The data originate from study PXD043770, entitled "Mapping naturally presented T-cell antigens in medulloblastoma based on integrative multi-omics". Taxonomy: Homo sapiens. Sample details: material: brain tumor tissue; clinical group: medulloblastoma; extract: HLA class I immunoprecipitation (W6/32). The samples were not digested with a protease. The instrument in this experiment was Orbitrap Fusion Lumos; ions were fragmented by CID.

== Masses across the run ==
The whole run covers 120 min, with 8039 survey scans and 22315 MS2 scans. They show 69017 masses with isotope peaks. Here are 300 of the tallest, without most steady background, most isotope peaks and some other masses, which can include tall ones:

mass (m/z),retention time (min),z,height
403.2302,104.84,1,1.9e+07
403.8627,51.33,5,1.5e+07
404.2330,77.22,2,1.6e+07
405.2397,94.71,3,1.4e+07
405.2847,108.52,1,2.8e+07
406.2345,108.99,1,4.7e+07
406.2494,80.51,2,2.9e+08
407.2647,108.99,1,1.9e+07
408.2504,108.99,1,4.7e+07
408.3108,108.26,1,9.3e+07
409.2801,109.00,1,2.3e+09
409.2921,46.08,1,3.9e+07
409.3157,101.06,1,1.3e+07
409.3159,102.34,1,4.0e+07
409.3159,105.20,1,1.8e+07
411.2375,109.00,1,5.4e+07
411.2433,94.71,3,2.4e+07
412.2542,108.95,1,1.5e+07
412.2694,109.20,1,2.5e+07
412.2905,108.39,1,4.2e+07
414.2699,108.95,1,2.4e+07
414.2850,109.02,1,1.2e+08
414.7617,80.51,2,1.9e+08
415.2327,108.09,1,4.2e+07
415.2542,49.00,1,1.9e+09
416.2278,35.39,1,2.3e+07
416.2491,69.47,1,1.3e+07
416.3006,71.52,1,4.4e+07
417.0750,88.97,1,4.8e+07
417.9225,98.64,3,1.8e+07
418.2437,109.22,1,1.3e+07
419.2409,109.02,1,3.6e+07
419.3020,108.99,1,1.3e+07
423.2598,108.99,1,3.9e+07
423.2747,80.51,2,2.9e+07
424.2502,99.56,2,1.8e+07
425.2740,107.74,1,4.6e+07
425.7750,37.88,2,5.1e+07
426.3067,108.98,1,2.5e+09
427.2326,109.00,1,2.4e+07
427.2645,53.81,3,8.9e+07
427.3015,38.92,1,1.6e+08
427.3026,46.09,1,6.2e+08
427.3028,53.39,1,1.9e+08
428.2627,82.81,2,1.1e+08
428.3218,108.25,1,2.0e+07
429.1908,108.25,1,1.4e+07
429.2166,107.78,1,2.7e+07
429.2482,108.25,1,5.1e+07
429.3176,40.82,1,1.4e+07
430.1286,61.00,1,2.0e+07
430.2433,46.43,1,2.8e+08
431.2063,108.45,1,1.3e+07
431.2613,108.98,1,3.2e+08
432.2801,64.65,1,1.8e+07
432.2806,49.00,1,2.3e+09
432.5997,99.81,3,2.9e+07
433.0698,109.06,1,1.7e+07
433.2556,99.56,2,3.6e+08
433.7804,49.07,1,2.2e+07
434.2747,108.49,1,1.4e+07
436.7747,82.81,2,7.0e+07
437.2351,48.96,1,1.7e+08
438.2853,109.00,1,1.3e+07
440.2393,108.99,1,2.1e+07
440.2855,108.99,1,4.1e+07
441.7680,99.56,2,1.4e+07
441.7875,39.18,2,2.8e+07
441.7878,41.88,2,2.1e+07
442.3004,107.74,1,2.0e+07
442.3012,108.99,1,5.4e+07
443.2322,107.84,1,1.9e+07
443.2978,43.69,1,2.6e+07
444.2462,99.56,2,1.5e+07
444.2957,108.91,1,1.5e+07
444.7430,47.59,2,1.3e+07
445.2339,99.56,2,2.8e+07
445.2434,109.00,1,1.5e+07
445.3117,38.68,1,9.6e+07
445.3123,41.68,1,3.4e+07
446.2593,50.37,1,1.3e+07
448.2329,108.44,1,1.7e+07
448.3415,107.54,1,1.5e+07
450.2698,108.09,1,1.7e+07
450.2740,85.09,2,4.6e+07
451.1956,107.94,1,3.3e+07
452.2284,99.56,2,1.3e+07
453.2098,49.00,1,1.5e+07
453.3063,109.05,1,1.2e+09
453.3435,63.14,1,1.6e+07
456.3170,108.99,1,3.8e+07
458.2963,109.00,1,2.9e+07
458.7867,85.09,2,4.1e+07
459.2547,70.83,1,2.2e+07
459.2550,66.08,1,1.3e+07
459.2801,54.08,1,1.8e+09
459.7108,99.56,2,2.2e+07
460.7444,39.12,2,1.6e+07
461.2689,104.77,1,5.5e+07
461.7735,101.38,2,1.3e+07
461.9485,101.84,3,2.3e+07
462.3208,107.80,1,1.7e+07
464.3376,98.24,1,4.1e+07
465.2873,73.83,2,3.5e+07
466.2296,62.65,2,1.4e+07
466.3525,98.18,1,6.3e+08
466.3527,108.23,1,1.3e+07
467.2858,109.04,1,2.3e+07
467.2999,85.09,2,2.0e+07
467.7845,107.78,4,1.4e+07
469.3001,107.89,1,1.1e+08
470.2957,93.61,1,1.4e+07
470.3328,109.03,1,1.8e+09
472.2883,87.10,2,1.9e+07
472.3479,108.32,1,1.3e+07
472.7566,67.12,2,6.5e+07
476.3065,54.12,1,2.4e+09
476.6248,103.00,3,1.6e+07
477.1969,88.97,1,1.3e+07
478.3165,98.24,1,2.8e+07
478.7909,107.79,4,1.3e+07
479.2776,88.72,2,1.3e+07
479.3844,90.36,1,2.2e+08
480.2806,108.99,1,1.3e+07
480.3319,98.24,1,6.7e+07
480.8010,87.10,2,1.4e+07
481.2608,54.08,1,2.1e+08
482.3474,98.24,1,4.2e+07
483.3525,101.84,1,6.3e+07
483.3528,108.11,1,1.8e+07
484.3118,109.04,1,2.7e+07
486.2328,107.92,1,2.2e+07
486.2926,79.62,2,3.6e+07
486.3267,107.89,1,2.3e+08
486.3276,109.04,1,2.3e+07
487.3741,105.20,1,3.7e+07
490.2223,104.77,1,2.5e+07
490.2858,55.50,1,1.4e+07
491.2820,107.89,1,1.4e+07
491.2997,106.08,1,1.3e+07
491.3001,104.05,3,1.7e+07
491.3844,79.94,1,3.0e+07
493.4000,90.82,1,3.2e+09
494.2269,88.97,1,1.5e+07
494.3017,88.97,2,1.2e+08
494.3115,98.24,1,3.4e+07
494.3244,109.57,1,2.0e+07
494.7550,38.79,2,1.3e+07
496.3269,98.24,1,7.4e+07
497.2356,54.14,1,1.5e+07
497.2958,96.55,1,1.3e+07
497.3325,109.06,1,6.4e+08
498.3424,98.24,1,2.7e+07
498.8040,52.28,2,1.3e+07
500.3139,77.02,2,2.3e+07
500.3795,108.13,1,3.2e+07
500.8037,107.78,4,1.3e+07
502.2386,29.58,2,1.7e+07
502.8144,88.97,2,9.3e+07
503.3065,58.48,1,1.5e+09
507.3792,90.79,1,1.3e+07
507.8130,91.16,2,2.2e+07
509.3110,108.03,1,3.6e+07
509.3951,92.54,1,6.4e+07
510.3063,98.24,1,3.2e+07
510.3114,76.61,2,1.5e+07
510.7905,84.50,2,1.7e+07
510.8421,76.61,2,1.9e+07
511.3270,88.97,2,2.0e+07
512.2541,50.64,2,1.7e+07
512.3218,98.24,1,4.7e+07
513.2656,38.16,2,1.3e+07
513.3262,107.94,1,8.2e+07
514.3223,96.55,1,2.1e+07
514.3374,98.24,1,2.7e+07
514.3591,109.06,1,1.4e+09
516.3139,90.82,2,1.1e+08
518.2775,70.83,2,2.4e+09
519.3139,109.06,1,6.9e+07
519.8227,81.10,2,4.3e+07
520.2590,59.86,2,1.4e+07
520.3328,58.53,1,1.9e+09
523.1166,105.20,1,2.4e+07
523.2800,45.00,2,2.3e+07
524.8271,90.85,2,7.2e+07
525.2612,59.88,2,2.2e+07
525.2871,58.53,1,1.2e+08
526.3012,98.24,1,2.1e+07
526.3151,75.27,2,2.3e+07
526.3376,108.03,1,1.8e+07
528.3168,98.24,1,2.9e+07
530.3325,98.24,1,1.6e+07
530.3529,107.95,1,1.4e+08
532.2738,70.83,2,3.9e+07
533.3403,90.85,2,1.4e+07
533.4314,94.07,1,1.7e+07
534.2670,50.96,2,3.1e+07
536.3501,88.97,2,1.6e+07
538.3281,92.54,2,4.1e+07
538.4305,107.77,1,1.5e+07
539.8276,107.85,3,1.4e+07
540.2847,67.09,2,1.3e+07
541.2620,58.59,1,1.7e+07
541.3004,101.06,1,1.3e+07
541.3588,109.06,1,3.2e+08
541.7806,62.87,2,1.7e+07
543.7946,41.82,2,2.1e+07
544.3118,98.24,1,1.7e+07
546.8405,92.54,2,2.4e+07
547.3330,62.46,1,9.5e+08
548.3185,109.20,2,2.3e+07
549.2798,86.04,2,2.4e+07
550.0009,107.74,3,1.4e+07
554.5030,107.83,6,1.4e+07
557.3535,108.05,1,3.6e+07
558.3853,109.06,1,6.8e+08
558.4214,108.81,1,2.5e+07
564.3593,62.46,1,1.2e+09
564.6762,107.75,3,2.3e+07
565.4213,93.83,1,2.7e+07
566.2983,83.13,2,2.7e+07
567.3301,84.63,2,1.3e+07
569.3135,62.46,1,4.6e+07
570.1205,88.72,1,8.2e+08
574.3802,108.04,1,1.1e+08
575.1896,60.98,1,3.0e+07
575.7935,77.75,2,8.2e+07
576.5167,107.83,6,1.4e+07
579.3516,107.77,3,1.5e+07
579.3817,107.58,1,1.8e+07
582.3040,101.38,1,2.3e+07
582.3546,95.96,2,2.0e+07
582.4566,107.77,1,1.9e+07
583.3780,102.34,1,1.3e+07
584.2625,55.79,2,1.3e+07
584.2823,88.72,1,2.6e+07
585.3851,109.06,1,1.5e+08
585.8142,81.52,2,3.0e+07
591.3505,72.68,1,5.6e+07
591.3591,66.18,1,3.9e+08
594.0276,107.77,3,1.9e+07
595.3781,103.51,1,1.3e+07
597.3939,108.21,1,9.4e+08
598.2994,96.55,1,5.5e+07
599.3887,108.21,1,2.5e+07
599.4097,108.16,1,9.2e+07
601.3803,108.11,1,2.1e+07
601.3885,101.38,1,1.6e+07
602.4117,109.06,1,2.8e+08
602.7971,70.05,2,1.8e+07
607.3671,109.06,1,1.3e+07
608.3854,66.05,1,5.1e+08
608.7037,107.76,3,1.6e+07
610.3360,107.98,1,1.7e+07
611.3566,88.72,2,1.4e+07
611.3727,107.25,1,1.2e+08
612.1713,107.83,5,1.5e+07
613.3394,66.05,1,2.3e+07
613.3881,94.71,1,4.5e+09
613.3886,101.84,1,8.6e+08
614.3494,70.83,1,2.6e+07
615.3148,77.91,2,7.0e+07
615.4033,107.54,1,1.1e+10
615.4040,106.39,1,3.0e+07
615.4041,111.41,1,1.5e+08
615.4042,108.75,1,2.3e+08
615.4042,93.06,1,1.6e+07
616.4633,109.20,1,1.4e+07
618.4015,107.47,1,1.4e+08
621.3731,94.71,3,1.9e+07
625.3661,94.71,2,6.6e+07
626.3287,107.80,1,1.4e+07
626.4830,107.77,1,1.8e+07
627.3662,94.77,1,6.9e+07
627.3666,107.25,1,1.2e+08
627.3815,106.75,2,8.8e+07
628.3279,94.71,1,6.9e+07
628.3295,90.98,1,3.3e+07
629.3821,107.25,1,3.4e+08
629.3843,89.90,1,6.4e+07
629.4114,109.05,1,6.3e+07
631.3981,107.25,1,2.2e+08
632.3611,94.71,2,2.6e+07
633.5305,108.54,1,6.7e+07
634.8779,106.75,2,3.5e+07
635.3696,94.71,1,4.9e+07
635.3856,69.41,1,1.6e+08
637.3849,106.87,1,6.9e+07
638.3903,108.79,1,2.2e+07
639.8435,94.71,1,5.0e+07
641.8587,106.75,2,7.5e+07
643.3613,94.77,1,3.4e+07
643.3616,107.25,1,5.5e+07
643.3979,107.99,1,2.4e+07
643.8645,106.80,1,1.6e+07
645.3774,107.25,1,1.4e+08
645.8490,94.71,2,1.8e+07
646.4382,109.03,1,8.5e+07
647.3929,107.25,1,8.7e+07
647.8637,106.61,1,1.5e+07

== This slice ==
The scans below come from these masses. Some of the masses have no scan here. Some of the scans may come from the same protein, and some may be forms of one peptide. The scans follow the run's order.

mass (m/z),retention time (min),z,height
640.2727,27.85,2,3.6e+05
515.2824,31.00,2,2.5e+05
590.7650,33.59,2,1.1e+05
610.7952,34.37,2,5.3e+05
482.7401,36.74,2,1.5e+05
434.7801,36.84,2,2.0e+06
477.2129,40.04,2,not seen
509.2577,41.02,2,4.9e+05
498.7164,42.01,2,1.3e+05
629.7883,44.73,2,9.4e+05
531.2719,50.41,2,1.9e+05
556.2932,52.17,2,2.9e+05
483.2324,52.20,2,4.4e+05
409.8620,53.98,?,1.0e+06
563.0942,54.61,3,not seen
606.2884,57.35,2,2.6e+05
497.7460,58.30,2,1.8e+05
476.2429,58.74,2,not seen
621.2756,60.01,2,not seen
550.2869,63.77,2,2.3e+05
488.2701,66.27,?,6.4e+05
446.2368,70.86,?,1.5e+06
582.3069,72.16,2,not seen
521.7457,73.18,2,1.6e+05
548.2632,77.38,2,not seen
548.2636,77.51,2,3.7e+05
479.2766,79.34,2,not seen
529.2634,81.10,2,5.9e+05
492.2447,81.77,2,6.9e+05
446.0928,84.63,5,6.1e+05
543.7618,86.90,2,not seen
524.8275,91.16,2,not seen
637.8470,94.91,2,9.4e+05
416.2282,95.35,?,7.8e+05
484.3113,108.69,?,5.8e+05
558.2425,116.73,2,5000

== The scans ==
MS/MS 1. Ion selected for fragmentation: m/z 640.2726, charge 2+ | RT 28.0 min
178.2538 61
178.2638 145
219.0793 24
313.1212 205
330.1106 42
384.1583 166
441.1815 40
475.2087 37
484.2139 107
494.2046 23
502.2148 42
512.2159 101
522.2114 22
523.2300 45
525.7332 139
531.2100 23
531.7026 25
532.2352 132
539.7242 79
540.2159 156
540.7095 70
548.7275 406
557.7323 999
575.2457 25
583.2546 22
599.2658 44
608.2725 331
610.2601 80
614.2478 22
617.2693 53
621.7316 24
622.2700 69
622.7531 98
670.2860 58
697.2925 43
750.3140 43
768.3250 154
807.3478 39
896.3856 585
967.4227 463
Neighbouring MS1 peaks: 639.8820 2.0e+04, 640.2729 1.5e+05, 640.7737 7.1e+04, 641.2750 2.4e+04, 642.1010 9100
Sequence: SEQQHSAQAM[Oxidation]F (very high)
Source protein: Protein sel-1 homolog 1 (SEL1L, Q9UBV2)
Ion assignments:
219.0793,int AM[Oxidation]
313.1212,y2
384.1583,y3
475.2087,b9-H2O^2
484.2139,b9^2
494.2046,y4-H2O
512.2159,y4
523.2300,y9-H2O^2
532.2352,y9^2
548.7275,b10-H2O^2
557.7323,b10^2
583.2546,y5
608.2725,parent-CH4SO^2
610.2601,b5
670.2860,y6
697.2925,b6
750.3140,b7-H2O
768.3250,b7
807.3478,y7
896.3856,b8
967.4227,b9

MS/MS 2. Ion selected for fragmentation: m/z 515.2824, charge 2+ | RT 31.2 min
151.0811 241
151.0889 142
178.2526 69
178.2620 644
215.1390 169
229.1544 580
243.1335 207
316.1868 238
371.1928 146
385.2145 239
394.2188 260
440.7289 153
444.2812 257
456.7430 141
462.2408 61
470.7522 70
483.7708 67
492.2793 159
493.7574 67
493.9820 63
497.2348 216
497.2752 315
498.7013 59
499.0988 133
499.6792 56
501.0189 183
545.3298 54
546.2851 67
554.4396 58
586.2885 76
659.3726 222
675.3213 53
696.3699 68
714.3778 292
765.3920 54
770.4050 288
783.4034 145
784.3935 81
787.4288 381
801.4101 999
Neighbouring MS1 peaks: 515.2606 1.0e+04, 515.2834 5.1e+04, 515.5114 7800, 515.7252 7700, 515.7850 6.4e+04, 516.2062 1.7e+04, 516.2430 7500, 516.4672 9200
Sequence: IEQNTKSPL (very high)
Source protein: Alpha-1-antitrypsin (SERPINA1, P01009)
Ion assignments:
215.1390,a2
229.1544,y2
243.1335,b2
316.1868,y3
371.1928,b3
385.2145,y7-H2O^2
394.2188,y7^2
440.7289,b8-H2O^2
444.2812,y4
545.3298,y5
586.2885,b5
659.3726,y6
696.3699,b6-H2O
714.3778,b6
770.4050,y7-NH3
783.4034,b7-H2O
787.4288,y7
801.4101,b7

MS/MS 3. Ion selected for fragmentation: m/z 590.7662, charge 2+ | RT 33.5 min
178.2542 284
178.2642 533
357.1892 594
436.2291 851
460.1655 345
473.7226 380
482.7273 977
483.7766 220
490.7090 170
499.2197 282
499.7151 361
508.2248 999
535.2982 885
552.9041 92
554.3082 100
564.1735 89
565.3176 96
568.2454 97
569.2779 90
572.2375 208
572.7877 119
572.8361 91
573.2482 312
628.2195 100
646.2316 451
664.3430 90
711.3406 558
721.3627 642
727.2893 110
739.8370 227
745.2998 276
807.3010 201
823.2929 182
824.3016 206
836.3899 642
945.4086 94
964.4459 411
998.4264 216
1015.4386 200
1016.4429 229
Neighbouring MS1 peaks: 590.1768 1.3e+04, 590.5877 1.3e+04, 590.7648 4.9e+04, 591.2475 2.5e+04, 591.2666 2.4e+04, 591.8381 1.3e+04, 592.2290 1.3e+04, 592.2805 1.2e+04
Sequence: SEQDGEVNRF (very high)
Source protein: Intermediate filament family orphan 2 (IFFO2, Q5TF58)
Ion assignments:
436.2291,y3
460.1655,b4
473.7226,y8-H2O^2
482.7273,y8^2
499.2197,b9-H2O^2
499.7151,b9-NH3^2
508.2248,b9^2
535.2982,y4
628.2195,b6-H2O
646.2316,b6
664.3430,y5
721.3627,y6
727.2893,b7-H2O
745.2998,b7
836.3899,y7
964.4459,y8
1015.4386,b9
1016.4429,b9+i

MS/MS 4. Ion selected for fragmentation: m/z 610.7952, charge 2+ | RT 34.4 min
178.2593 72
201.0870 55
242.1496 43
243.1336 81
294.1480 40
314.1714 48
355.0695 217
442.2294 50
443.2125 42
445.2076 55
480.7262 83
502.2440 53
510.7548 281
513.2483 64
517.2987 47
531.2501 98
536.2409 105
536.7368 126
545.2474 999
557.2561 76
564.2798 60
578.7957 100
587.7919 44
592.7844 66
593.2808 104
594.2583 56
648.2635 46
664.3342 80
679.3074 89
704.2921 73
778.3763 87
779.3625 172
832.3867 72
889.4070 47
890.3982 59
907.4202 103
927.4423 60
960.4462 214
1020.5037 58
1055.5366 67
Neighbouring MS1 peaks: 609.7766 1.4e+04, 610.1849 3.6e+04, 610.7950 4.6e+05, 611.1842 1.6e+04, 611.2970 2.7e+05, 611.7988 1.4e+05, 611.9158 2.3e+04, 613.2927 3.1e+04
Sequence: AEIQDM[Oxidation]KQEL (very high)
Source protein: Guided entry of tail-anchored proteins factor 1 (GET1, O00258)
Ion assignments:
201.0870,b2
242.1496,int IQ
243.1336,y2-H2O
314.1714,b3
442.2294,b4
445.2076,y7-H2O^2
480.7262,b8^2
502.2440,y8-NH3^2
510.7548,y8^2
517.2987,y4
536.2409,b9-H2O^2
536.7368,b9-NH3^2
545.2474,b9^2
557.2561,b5
578.7957,parent-CH4SO^2
664.3342,y5
704.2921,b6
779.3625,y6
832.3867,b7
889.4070,y7-H2O
890.3982,y7-NH3
907.4202,y7
960.4462,b8
1020.5037,y8

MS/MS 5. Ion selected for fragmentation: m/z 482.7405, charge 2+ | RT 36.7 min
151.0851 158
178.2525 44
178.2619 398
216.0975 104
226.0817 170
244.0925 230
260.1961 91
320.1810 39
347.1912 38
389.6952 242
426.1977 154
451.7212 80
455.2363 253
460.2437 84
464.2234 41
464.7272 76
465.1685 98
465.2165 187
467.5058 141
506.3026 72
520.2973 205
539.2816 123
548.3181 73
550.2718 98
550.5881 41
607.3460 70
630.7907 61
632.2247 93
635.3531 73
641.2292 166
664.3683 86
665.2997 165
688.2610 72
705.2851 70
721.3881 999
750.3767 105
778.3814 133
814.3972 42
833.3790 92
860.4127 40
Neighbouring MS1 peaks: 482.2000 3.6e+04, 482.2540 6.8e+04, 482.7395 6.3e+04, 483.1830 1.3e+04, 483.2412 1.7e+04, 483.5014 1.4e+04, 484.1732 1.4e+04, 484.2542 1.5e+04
Sequence: NEGGPSYKL (very high)
Source protein: Phospholipase A-2-activating protein (PLAA, Q9Y263)
Ion assignments:
216.0975,a2
226.0817,b2-H2O
244.0925,b2
260.1961,y2
607.3460,y5
664.3683,y6
688.2610,b7-NH3
705.2851,b7
721.3881,y7
833.3790,b8

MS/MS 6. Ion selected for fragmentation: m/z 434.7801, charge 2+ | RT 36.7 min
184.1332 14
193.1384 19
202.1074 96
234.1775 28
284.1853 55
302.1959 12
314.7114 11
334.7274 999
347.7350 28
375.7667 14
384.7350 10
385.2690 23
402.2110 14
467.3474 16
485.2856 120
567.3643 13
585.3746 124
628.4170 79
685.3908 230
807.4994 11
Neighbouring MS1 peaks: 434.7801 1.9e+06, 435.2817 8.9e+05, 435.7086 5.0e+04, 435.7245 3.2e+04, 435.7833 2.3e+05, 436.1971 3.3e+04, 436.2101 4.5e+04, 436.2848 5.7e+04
Sequence: unidentified

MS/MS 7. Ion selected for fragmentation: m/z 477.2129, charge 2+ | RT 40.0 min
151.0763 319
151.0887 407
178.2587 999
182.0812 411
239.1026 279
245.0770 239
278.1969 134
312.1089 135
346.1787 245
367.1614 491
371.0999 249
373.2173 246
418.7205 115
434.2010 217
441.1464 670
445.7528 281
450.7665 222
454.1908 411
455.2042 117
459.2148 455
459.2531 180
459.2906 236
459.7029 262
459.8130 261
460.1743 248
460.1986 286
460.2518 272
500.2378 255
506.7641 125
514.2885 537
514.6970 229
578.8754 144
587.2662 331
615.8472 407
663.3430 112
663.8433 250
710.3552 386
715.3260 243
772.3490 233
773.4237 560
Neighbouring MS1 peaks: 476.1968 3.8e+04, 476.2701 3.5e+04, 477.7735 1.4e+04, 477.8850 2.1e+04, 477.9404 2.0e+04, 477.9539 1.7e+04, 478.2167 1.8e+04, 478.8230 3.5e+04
Sequence: EEQLSGAGY (high)
Source protein: EP300-interacting inhibitor of differentiation 1 (EID1, Q9Y6B2)
Ion assignments:
182.0812,y1
239.1026,y2
367.1614,y4
454.1908,y5
500.2378,b4
587.2662,b5
715.3260,b7
772.3490,b8

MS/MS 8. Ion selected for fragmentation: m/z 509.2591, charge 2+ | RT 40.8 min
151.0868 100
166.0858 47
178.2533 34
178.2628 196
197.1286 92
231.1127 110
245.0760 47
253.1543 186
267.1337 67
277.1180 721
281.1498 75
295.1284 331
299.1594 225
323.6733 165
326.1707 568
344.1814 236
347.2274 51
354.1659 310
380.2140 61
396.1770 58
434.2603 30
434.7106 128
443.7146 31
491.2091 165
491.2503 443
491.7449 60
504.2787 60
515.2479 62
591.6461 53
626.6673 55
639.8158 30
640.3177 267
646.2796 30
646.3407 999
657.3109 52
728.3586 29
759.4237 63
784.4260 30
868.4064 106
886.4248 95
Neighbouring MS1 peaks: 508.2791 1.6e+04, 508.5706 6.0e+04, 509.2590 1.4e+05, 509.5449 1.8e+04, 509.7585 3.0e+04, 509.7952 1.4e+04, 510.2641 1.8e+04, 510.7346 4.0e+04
Sequence: EEIPDSSKI (very high)
Source protein: Histone-lysine N-methyltransferase SETD2 (SETD2, Q9BYW2)
Ion assignments:
323.6733,y6^2
326.1707,int IPD
344.1814,a3
347.2274,y3
354.1659,b3-H2O
380.2140,y7^2
434.2603,y4
434.7106,b8-H2O^2
443.7146,b8^2
515.2479,int PDSSK
646.3407,y6
759.4237,y7
868.4064,b8-H2O
886.4248,b8

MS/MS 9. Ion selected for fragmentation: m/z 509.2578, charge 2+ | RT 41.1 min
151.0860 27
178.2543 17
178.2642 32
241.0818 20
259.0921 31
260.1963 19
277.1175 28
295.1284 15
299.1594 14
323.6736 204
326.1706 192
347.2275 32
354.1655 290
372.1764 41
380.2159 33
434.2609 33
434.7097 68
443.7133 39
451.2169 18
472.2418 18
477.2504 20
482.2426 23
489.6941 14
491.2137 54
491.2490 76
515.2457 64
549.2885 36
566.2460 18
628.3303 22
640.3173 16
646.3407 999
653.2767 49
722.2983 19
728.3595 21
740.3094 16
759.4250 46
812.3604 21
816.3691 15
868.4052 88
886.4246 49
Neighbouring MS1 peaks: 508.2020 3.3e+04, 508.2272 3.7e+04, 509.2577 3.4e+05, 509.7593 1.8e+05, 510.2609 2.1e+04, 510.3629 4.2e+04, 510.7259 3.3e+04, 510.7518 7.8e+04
The same precursor as scan 8 and at about the same time. Recurring here: scan 8's b8^2, y3, y4, y6, y6^2, y7 and y7^2.
Sequence: EEIPDSSKI (very high)
Source protein: Histone-lysine N-methyltransferase SETD2 (SETD2, Q9BYW2)
Ion assignments:
241.0818,b2-H2O
259.0921,b2
260.1963,y2
323.6736,y6^2
326.1706,int IPD
347.2275,y3
354.1655,b3-H2O
372.1764,b3
380.2159,y7^2
434.2609,y4
434.7097,b8-H2O^2
443.7133,b8^2
451.2169,b4-H2O
515.2457,int PDSSK
549.2885,y5
566.2460,b5-H2O
628.3303,y6-H2O
646.3407,y6
653.2767,b6-H2O
740.3094,b7-H2O
759.4250,y7
868.4052,b8-H2O

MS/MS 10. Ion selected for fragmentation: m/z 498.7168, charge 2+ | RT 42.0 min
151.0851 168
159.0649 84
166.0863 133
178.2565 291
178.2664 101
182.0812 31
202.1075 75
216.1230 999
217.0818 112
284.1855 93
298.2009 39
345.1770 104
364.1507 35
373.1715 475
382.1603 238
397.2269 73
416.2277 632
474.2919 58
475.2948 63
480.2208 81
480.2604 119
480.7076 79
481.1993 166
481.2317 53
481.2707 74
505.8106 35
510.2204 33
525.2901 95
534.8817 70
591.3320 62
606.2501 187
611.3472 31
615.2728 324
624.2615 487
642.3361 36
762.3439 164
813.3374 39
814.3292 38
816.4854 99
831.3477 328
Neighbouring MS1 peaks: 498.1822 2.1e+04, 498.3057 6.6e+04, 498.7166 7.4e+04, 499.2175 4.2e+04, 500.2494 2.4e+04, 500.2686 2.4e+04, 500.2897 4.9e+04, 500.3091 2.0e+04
Sequence: SEGVNQDTF (very high)
Source protein: Collagen alpha-3(VI) chain (COL6A3, P12111)
Ion assignments:
166.0863,y1
217.0818,b2
345.1770,a4
364.1507,y3-H2O
373.1715,b4
382.1603,y3
510.2204,y4
606.2501,y5-H2O
615.2728,b6
624.2615,y5
762.3439,y7-H2O
813.3374,b8-H2O
831.3477,b8

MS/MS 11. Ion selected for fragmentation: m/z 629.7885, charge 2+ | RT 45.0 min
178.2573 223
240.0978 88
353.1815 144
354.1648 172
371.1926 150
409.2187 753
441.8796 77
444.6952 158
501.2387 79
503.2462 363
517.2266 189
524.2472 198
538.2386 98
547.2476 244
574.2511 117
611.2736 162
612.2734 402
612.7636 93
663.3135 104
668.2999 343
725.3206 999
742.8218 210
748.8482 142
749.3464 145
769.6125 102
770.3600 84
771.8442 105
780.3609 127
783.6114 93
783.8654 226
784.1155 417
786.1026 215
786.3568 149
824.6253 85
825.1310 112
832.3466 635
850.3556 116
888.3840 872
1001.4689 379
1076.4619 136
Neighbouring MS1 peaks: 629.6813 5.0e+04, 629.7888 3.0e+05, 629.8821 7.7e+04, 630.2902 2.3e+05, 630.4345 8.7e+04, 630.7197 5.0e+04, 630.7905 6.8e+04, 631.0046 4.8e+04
Sequence: QEIYGGSDSRF (very high)
Source protein: Splicing factor 3B subunit 1 (SF3B1, O75533)
Ion assignments:
240.0978,b2-H2O
353.1815,b3-H2O
354.1648,b3-NH3
371.1926,b3
409.2187,y3
444.6952,y8^2
501.2387,y9^2
517.2266,b4-NH3
524.2472,y4
538.2386,b10-H2O^2
547.2476,b10^2
574.2511,b5-NH3
611.2736,y5
668.2999,y6
725.3206,y7
832.3466,b8-H2O
850.3556,b8
888.3840,y8
1001.4689,y9
1076.4619,b10-NH3

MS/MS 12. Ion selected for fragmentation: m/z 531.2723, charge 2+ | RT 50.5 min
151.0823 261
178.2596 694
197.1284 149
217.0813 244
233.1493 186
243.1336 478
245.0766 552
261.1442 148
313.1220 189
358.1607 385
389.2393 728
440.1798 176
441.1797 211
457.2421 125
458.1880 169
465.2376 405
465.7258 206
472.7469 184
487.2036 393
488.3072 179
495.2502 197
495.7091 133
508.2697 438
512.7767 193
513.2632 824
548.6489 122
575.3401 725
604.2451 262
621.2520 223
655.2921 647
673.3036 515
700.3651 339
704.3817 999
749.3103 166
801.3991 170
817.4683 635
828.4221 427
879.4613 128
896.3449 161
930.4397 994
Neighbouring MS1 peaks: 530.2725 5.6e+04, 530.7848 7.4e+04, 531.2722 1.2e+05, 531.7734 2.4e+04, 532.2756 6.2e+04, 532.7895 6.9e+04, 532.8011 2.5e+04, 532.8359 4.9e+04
Sequence: DEIESVKEL (very high)
Source protein: Integrin beta-3 (ITGB3, P05106)
Ion assignments:
217.0813,a2
243.1336,y2-H2O
245.0766,b2
261.1442,y2
358.1607,b3
389.2393,y3
465.7258,b8^2
487.2036,b4
488.3072,y4
575.3401,y5
655.2921,b6-H2O
673.3036,b6
704.3817,y6
801.3991,b7
817.4683,y7
930.4397,b8

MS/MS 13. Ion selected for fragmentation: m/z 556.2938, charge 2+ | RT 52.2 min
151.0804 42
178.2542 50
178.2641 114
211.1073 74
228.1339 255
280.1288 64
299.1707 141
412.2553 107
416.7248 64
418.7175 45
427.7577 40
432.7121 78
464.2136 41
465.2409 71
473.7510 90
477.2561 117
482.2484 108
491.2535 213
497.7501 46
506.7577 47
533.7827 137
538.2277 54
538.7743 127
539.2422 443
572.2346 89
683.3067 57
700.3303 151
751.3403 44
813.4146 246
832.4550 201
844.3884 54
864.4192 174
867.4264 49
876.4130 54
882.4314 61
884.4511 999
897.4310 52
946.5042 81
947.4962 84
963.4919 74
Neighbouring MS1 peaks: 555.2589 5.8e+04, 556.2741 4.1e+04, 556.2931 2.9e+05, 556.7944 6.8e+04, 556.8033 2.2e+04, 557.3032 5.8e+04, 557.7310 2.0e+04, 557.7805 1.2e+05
Sequence: VQALKYENF (very high)
Source protein: Phosphatidylinositol 3-kinase catalytic subunit type 3 (PIK3C3, Q8NEB9)
Ion assignments:
211.1073,b2-NH3
228.1339,b2
280.1288,y2
299.1707,b3
412.2553,b4
465.2409,b8-NH3^2
473.7510,b8^2
497.7501,y8-H2O^2
506.7577,y8^2
572.2346,y4
683.3067,y5-NH3
700.3303,y5
813.4146,y6
832.4550,b7
867.4264,y7-NH3
884.4511,y7
946.5042,b8

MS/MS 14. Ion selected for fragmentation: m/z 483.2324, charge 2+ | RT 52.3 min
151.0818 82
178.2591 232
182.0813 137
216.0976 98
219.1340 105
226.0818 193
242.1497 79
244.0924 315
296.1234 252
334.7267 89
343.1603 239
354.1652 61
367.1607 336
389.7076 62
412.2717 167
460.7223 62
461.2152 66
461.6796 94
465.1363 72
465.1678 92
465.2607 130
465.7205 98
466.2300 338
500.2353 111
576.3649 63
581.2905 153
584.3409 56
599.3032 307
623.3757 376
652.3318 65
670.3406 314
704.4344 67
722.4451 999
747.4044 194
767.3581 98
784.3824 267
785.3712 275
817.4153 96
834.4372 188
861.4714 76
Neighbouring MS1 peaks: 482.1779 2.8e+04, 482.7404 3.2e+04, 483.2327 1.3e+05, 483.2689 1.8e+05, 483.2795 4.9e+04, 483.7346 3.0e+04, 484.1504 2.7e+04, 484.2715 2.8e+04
Sequence: EELQVANY (very high)
Source protein: Prolyl 4-hydroxylase subunit alpha-1 (P4HA1, P13674)
Ion assignments:
182.0813,y1
296.1234,y2
354.1652,b3-H2O
367.1607,y3
466.2300,y4
500.2353,b4
581.2905,b5-H2O
599.3032,b5
652.3318,b6-H2O
670.3406,b6
767.3581,b7-NH3
784.3824,b7
Likely co-fragmented peptide: NEVKIYSL [z=2] - y2 219.1340, b2 244.0924, b3 343.1603, b5 584.3409, y5 623.3757, y6 722.4451, b6 747.4044, b7 834.4372

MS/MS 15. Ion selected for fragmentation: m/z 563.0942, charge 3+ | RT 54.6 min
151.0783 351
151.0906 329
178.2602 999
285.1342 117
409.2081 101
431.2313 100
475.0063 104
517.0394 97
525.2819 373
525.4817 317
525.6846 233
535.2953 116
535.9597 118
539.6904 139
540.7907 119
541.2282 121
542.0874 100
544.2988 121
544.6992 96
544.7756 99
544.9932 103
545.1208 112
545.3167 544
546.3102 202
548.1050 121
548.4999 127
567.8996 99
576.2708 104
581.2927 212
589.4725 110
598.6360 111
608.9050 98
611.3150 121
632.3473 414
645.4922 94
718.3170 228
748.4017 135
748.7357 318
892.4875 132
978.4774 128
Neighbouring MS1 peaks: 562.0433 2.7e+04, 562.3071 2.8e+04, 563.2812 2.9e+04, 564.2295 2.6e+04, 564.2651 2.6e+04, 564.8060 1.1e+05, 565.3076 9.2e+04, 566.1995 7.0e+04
Sequence: not identified

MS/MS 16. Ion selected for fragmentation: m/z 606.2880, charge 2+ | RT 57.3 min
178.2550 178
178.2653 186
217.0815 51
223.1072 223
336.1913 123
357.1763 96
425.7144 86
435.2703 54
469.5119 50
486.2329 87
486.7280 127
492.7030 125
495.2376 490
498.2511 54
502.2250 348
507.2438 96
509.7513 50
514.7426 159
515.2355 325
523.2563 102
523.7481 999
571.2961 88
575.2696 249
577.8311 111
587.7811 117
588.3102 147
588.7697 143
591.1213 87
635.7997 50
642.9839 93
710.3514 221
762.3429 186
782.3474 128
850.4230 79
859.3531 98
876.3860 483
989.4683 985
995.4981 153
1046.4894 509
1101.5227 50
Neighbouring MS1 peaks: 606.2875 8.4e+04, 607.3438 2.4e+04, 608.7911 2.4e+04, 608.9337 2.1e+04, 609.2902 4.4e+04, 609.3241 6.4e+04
Sequence: SEERPYNLGF (very high)
Source protein: Uncharacterized protein KIAA1755 (KIAA1755, Q5JYT7)
Ion assignments:
217.0815,b2
223.1072,y2
336.1913,y3
486.2329,b8-H2O^2
486.7280,b8-NH3^2
495.2376,b8^2
498.2511,y8^2
502.2250,b4
514.7426,b9-H2O^2
515.2355,b9-NH3^2
523.7481,b9^2
710.3514,y6
762.3429,b6
859.3531,b7-NH3
876.3860,b7
989.4683,b8
995.4981,y8
1046.4894,b9

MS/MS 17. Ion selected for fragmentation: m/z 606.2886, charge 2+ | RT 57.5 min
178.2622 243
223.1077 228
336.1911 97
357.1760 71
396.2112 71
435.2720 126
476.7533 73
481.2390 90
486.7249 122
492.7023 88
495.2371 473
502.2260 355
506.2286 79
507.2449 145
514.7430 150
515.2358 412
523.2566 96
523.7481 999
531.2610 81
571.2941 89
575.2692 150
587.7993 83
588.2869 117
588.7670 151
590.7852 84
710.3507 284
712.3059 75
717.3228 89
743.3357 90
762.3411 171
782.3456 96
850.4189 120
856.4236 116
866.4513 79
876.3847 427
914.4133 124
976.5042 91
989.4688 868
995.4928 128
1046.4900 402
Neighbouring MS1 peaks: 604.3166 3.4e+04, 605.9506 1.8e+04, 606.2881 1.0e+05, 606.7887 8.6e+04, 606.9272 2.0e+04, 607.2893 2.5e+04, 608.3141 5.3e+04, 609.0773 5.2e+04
Same precursor as scan 16 and at about the same time. The peaks in common include that scan's b8, b8^2, b9, b9^2, y2, y3, y6 and y8.
Sequence: SEERPYNLGF (very high)
Source protein: Uncharacterized protein KIAA1755 (KIAA1755, Q5JYT7)
Ion assignments:
223.1077,y2
336.1911,y3
486.7249,b8-NH3^2
495.2371,b8^2
502.2260,b4
514.7430,b9-H2O^2
515.2358,b9-NH3^2
523.7481,b9^2
710.3507,y6
762.3411,b6
866.4513,y7
876.3847,b7
989.4688,b8
995.4928,y8
1046.4900,b9

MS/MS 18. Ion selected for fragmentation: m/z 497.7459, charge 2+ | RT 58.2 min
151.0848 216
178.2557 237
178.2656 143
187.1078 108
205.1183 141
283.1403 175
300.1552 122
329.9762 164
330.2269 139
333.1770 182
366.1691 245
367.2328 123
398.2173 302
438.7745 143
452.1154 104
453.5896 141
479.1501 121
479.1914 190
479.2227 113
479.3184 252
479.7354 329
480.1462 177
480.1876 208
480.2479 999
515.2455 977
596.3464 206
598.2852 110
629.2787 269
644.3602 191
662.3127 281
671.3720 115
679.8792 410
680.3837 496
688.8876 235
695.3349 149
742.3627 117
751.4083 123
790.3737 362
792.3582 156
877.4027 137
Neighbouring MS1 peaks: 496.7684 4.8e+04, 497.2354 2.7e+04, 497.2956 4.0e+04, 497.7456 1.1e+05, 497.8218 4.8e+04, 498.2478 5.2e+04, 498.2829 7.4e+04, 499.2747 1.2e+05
Sequence: ALDSGAFQSV (very high)
Source protein: N-acylneuraminate cytidylyltransferase (CMAS, Q8NFW8)
Ion assignments:
187.1078,y2-H2O
205.1183,y2
300.1552,b3
333.1770,y3
480.2479,y4
515.2455,b6
662.3127,b7
695.3349,y7
790.3737,b8
792.3582,y8-H2O
877.4027,b9

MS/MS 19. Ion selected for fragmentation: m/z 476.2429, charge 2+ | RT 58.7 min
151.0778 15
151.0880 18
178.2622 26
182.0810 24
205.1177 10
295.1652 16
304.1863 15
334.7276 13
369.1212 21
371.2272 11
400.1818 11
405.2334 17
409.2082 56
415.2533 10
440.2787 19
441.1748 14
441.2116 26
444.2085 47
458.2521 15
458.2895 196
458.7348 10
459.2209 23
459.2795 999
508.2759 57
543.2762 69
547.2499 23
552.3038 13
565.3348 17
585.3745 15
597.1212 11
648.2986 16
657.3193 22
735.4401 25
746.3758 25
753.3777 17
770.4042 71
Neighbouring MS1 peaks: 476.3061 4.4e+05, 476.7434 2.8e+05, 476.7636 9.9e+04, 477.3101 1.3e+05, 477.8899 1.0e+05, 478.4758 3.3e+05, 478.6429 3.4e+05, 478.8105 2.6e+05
Sequence: TENVVNLY (moderate); alternatively NSELVNIY (very low)
The evidence is split between these peptides.
Source protein: Integrin beta-3 (ITGB3, P05106), if the peptide is right
Ion assignments under the best match:
182.0810,y1
295.1652,y2
409.2082,y3
444.2085,b4
508.2759,y4
543.2762,b5
657.3193,b6
753.3777,b7-NH3
770.4042,b7
Likely co-fragmented peptide: AEAQFTTAL [z=2] - y3 304.1863, b4 400.1818, y4 405.2334, b5 547.2499, y5 552.3038, b6 648.2986

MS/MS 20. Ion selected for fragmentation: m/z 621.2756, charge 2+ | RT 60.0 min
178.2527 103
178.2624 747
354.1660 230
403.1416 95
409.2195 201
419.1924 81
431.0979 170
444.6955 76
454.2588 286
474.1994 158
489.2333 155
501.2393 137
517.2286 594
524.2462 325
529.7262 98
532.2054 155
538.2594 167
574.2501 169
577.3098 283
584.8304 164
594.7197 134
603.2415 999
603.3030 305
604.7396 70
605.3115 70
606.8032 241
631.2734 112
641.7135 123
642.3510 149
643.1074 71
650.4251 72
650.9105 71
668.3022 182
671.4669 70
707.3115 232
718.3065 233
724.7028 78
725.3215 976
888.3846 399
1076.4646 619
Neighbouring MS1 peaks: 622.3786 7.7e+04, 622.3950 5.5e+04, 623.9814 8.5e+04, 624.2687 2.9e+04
Against scan 11, this peptide measures about 17.03 Da lighter. The peaks in common include scan 11's y3, y4, y6, y7, y8, y8^2 and y9^2. Moved by the same mass: scan 11's b3 to 354.1660.
Sequence: [Gln->pyro-Glu]-QEIYGGSDSRF (very high)
Source protein: Splicing factor 3B subunit 1 (SF3B1, O75533)
Ion assignments:
354.1660,b3
409.2195,y3
444.6955,y8^2
489.2333,a4
501.2393,y9^2
517.2286,b4
524.2462,y4
529.7262,b10-H2O^2
574.2501,b5
631.2734,b6
668.3022,y6
707.3115,y7-H2O
718.3065,b7
725.3215,y7
888.3846,y8
1076.4646,b10

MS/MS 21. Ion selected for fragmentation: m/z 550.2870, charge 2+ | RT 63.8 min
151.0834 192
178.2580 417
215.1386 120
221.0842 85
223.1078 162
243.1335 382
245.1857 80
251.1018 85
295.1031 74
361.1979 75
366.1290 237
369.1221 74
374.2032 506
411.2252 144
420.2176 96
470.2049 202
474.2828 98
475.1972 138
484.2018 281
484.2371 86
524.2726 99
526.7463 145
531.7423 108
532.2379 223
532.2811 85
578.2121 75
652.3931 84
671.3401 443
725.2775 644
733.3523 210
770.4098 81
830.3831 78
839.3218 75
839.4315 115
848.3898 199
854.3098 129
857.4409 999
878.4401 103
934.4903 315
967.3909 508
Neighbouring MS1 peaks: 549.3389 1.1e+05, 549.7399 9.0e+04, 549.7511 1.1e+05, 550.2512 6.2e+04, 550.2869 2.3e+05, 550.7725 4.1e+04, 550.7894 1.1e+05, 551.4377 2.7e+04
Sequence: LESVFKTEF (very high)
Source protein: Unconventional myosin-Ie (MYO1E, Q12965) (or a close relative)
Ion assignments:
215.1386,a2
243.1335,b2
411.2252,b4-H2O
420.2176,y7-H2O^2
524.2726,y4
671.3401,y5
770.4098,y6
839.4315,y7-H2O
857.4409,y7
934.4903,b8

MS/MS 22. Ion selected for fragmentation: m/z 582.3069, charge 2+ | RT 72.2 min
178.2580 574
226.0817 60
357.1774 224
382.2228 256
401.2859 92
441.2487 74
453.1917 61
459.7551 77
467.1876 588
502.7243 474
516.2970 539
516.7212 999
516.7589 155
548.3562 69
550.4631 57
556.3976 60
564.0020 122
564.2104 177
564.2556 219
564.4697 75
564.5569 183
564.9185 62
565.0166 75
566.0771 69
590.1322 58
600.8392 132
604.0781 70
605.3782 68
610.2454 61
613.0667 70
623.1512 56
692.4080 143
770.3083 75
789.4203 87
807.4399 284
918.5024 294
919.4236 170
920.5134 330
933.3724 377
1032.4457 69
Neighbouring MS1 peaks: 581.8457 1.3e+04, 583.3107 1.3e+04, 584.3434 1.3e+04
Sequence: NELDSGFRLL (very high)
Source protein: Translin (TSN, Q15631)
Ion assignments:
226.0817,b2-H2O
357.1774,b3
401.2859,y3
516.7589,b9^2
548.3562,y4
605.3782,y5
692.4080,y6
789.4203,y7-H2O
807.4399,y7
919.4236,b8
920.5134,y8

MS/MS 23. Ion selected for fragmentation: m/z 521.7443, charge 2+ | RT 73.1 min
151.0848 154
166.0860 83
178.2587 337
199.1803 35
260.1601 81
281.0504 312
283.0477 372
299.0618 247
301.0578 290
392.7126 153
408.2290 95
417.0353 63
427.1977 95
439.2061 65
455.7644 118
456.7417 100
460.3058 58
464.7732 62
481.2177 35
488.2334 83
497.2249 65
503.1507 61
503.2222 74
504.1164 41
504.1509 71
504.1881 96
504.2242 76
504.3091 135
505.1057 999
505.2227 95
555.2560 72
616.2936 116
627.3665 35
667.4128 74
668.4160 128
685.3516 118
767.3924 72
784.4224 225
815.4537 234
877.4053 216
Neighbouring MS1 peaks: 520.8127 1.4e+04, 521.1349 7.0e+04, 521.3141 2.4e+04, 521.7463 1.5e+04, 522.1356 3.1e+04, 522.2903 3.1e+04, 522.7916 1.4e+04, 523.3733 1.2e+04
Sequence: TEGSIQNFF (high)
Source protein: Phosphatidylinositol 3-kinase catalytic subunit type 3 (PIK3C3, Q8NEB9)
Ion assignments:
166.0860,y1
427.1977,y3
488.2334,b5
555.2560,y4
616.2936,b6
877.4053,b8

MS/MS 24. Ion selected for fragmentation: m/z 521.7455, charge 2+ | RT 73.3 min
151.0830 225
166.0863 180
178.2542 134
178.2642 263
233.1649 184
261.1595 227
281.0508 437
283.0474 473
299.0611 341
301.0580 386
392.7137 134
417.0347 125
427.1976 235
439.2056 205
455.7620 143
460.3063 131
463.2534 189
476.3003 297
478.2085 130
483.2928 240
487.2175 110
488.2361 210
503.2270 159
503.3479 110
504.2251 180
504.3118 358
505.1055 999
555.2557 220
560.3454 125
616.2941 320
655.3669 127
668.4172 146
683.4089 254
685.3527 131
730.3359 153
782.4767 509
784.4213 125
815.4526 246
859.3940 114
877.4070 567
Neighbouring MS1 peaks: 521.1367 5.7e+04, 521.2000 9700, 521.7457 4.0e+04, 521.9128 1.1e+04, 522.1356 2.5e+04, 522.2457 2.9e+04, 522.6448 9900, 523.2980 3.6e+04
The same precursor as scan 23 and at about the same time. The peaks in common include scan 23's b5, b6, b8, y1, y3 and y4.
Sequence: TEGSIQNFF (very high)
Source protein: Phosphatidylinositol 3-kinase catalytic subunit type 3 (PIK3C3, Q8NEB9)
Ion assignments:
166.0863,y1
427.1976,y3
488.2361,b5
555.2557,y4
616.2941,b6
730.3359,b7
859.3940,b8-H2O
877.4070,b8

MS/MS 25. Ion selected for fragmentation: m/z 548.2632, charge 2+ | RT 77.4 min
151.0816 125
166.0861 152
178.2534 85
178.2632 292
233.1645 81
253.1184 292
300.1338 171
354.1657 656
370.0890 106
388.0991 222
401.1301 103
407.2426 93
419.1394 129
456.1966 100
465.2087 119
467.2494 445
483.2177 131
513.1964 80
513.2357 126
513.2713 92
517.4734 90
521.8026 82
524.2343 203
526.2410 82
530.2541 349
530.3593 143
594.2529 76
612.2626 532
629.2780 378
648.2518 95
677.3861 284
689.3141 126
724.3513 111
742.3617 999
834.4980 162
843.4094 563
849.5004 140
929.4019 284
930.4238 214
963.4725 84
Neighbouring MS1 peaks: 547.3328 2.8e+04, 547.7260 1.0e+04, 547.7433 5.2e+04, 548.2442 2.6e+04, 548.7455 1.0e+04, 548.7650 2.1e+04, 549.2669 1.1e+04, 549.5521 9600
Sequence: DESSPILTSF (very high)
Source protein: Phosphatidylinositol 3-kinase catalytic subunit type 3 (PIK3C3, Q8NEB9)
Ion assignments:
166.0861,y1
253.1184,y2
354.1657,y3
401.1301,b4-H2O
419.1394,b4
467.2494,y4
629.2780,b6
677.3861,y6
724.3513,b7-H2O
742.3617,b7
843.4094,b8

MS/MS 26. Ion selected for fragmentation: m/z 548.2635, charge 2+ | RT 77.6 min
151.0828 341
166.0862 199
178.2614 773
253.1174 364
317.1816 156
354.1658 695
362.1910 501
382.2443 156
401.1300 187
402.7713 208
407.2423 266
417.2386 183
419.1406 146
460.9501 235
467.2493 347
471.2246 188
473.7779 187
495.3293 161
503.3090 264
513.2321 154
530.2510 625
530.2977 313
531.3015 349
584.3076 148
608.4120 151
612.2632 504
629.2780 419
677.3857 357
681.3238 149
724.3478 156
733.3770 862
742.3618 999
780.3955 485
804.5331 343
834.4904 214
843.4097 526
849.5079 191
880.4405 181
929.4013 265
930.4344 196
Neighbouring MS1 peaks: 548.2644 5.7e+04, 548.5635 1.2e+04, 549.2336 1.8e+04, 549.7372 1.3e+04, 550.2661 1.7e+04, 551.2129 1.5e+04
Same precursor as scan 25 and at about the same time. Shared peaks include that scan's b6, b7, b8, y1, y2, y3, y4 and y6.
Sequence: DESSPILTSF (very high)
Source protein: Phosphatidylinositol 3-kinase catalytic subunit type 3 (PIK3C3, Q8NEB9)
Ion assignments:
166.0862,y1
253.1174,y2
354.1658,y3
401.1300,b4-H2O
419.1406,b4
467.2493,y4
629.2780,b6
677.3857,y6
724.3478,b7-H2O
742.3618,b7
843.4097,b8
930.4344,b9

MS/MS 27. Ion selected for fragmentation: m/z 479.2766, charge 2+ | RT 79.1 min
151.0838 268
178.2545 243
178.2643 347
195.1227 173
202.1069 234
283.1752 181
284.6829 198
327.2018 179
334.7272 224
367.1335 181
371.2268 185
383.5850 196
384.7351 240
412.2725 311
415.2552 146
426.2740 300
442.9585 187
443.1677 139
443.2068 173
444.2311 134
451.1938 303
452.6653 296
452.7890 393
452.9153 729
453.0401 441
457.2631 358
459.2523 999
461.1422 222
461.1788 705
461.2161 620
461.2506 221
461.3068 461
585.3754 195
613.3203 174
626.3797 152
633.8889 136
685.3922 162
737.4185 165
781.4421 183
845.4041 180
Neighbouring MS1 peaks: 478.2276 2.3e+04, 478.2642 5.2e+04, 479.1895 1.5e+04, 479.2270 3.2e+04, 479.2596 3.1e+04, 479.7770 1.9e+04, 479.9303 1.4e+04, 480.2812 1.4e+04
Sequence: no confident match

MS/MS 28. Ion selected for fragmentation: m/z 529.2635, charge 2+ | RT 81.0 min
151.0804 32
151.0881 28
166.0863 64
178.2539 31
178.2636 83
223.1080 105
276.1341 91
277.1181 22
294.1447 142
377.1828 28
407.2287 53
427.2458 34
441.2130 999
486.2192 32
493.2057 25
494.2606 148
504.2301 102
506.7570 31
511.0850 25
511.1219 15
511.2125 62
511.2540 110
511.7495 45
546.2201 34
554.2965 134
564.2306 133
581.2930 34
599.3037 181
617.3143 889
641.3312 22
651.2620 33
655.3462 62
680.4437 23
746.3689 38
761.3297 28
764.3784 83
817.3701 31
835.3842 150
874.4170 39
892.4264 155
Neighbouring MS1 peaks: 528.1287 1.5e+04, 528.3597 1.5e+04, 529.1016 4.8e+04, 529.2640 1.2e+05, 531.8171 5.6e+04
Sequence: AETTTLFQF (very high)
Source protein: Collagen alpha-3(VI) chain (COL6A3, P12111)
Ion assignments:
166.0863,y1
276.1341,y2-H2O
277.1181,y2-NH3
294.1447,y2
441.2130,y3
486.2192,b5-H2O
504.2301,b5
554.2965,y4
599.3037,b6-H2O
617.3143,b6
655.3462,y5
746.3689,b7-H2O
764.3784,b7
Likely co-fragmented peptide: EEGTFSLAGF [z=2] - y2 223.1080, y4 407.2287, y5 494.2606, b5 564.2306, y6 641.3312, b6 651.2620, b8 835.3842

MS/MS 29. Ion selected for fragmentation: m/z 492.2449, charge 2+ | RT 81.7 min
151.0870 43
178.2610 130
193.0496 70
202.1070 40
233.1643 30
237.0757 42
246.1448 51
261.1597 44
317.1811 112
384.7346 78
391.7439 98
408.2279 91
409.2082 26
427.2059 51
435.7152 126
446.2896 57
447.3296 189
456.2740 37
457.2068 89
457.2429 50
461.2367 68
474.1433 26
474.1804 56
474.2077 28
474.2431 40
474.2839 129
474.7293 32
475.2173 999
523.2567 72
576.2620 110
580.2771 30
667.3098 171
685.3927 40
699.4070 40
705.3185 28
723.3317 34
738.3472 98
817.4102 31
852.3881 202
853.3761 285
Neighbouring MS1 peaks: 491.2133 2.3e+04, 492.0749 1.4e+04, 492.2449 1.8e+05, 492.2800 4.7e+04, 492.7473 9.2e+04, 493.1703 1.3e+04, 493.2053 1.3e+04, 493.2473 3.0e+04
Sequence: FLFDGSANL (very high)
Source protein: Collagen alpha-3(VI) chain (COL6A3, P12111)
Ion assignments:
233.1643,a2
246.1448,y2
261.1597,b2
317.1811,y3
408.2279,b3
461.2367,y5
523.2567,b4
576.2620,y6
580.2771,b5
667.3098,b6
705.3185,y7-H2O
723.3317,y7
738.3472,b7
852.3881,b8

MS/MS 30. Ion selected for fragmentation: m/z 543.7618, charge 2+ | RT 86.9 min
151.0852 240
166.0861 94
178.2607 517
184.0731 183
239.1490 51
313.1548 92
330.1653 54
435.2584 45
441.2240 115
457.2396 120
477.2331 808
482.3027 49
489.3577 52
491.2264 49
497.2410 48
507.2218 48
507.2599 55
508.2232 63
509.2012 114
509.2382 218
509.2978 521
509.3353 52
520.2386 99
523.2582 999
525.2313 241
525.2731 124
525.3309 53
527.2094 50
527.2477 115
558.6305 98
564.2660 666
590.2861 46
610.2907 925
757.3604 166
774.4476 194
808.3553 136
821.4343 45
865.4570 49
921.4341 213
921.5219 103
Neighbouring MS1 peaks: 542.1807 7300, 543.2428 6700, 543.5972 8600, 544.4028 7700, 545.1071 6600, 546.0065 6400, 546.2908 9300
Sequence: SEIFSPM[Oxidation]LF (very high)
Source protein: Phosphatidylinositol 3-kinase regulatory subunit alpha (PIK3R1, P27986)
Ion assignments:
166.0861,y1
330.1653,b3
477.2331,b4
523.2582,y4
564.2660,b5
610.2907,y5
757.3604,y6
808.3553,b7
921.4341,b8

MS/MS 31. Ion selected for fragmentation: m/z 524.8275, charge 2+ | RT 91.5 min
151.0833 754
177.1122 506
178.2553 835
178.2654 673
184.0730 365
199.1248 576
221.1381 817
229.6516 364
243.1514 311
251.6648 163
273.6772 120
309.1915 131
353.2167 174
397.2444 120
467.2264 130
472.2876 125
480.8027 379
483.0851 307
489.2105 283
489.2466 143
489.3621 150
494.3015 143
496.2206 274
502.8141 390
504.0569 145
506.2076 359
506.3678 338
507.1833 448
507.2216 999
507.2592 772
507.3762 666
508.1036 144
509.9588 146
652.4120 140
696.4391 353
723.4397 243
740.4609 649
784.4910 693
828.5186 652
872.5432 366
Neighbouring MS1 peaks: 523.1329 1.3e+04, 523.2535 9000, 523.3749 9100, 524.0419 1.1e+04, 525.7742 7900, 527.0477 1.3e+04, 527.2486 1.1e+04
Sequence: not identified

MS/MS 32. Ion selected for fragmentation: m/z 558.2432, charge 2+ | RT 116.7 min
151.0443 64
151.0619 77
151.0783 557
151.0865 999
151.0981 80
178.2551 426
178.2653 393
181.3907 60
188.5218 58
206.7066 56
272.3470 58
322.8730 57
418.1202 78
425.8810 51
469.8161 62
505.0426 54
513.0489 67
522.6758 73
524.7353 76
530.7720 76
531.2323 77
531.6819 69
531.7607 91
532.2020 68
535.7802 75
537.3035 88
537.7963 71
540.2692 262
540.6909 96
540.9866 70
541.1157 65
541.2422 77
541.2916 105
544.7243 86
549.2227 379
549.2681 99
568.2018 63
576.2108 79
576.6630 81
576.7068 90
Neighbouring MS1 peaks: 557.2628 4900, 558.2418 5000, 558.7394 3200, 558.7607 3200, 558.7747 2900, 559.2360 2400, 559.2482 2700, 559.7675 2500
Sequence: not identified

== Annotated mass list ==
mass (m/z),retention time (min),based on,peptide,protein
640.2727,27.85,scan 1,SEQQHSAQAM[Oxidation]F,SEL1L
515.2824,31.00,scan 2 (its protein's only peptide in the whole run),IEQNTKSPL,SERPINA1 (rests on one peptide)
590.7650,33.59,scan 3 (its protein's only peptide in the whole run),SEQDGEVNRF,IFFO2 (rests on one peptide)
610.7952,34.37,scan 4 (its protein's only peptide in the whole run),AEIQDM[Oxidation]KQEL,GET1 (rests on one peptide)
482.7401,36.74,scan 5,NEGGPSYKL,PLAA
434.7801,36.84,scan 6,unlabelled,-
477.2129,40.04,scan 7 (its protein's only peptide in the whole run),EEQLSGAGY,EID1 (rests on one peptide)
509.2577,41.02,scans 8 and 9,EEIPDSSKI,SETD2
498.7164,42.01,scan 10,SEGVNQDTF,COL6A3
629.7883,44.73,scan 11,QEIYGGSDSRF,SF3B1
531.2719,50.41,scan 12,DEIESVKEL,ITGB3
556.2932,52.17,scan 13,VQALKYENF,PIK3C3
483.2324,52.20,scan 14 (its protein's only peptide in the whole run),EELQVANY,P4HA1 (rests on one peptide)
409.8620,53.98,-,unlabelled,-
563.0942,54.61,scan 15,unlabelled,-
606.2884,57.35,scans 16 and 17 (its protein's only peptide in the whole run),SEERPYNLGF,KIAA1755 (rests on one peptide)
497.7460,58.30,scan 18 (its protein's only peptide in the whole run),ALDSGAFQSV,CMAS (rests on one peptide)
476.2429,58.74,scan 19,TENVVNLY (uncertain),"ITGB3, if the peptide is right"
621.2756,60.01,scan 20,[Gln->pyro-Glu]-QEIYGGSDSRF,SF3B1
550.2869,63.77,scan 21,LESVFKTEF,MYO1E (or a close relative)
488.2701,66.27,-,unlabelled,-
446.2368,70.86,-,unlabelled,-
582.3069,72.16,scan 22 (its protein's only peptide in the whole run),NELDSGFRLL,TSN (rests on one peptide)
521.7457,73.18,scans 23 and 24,TEGSIQNFF,PIK3C3
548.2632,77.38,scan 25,DESSPILTSF,PIK3C3
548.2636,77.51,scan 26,DESSPILTSF,PIK3C3
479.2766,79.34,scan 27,unlabelled,-
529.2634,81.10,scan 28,AETTTLFQF,COL6A3
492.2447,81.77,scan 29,FLFDGSANL,COL6A3
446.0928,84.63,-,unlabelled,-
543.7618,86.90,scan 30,SEIFSPM[Oxidation]LF,PIK3R1
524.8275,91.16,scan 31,unlabelled,-
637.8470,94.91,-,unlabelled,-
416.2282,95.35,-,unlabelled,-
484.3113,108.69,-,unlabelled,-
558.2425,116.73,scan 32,unlabelled,-

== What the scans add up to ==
- Scans 10, 28 and 29: 3 peptides of Collagen alpha-3(VI) chain (COL6A3, P12111). These scans cover residues 840-848, 2410-2418 and 2627-2635 of its 3177 residues.
- Scans 13, 23, 24, 25 and 26: 3 peptides of Phosphatidylinositol 3-kinase catalytic subunit type 3 (PIK3C3, Q8NEB9). These scans cover residues 241-250, 400-408 and 696-704 of its 887 residues.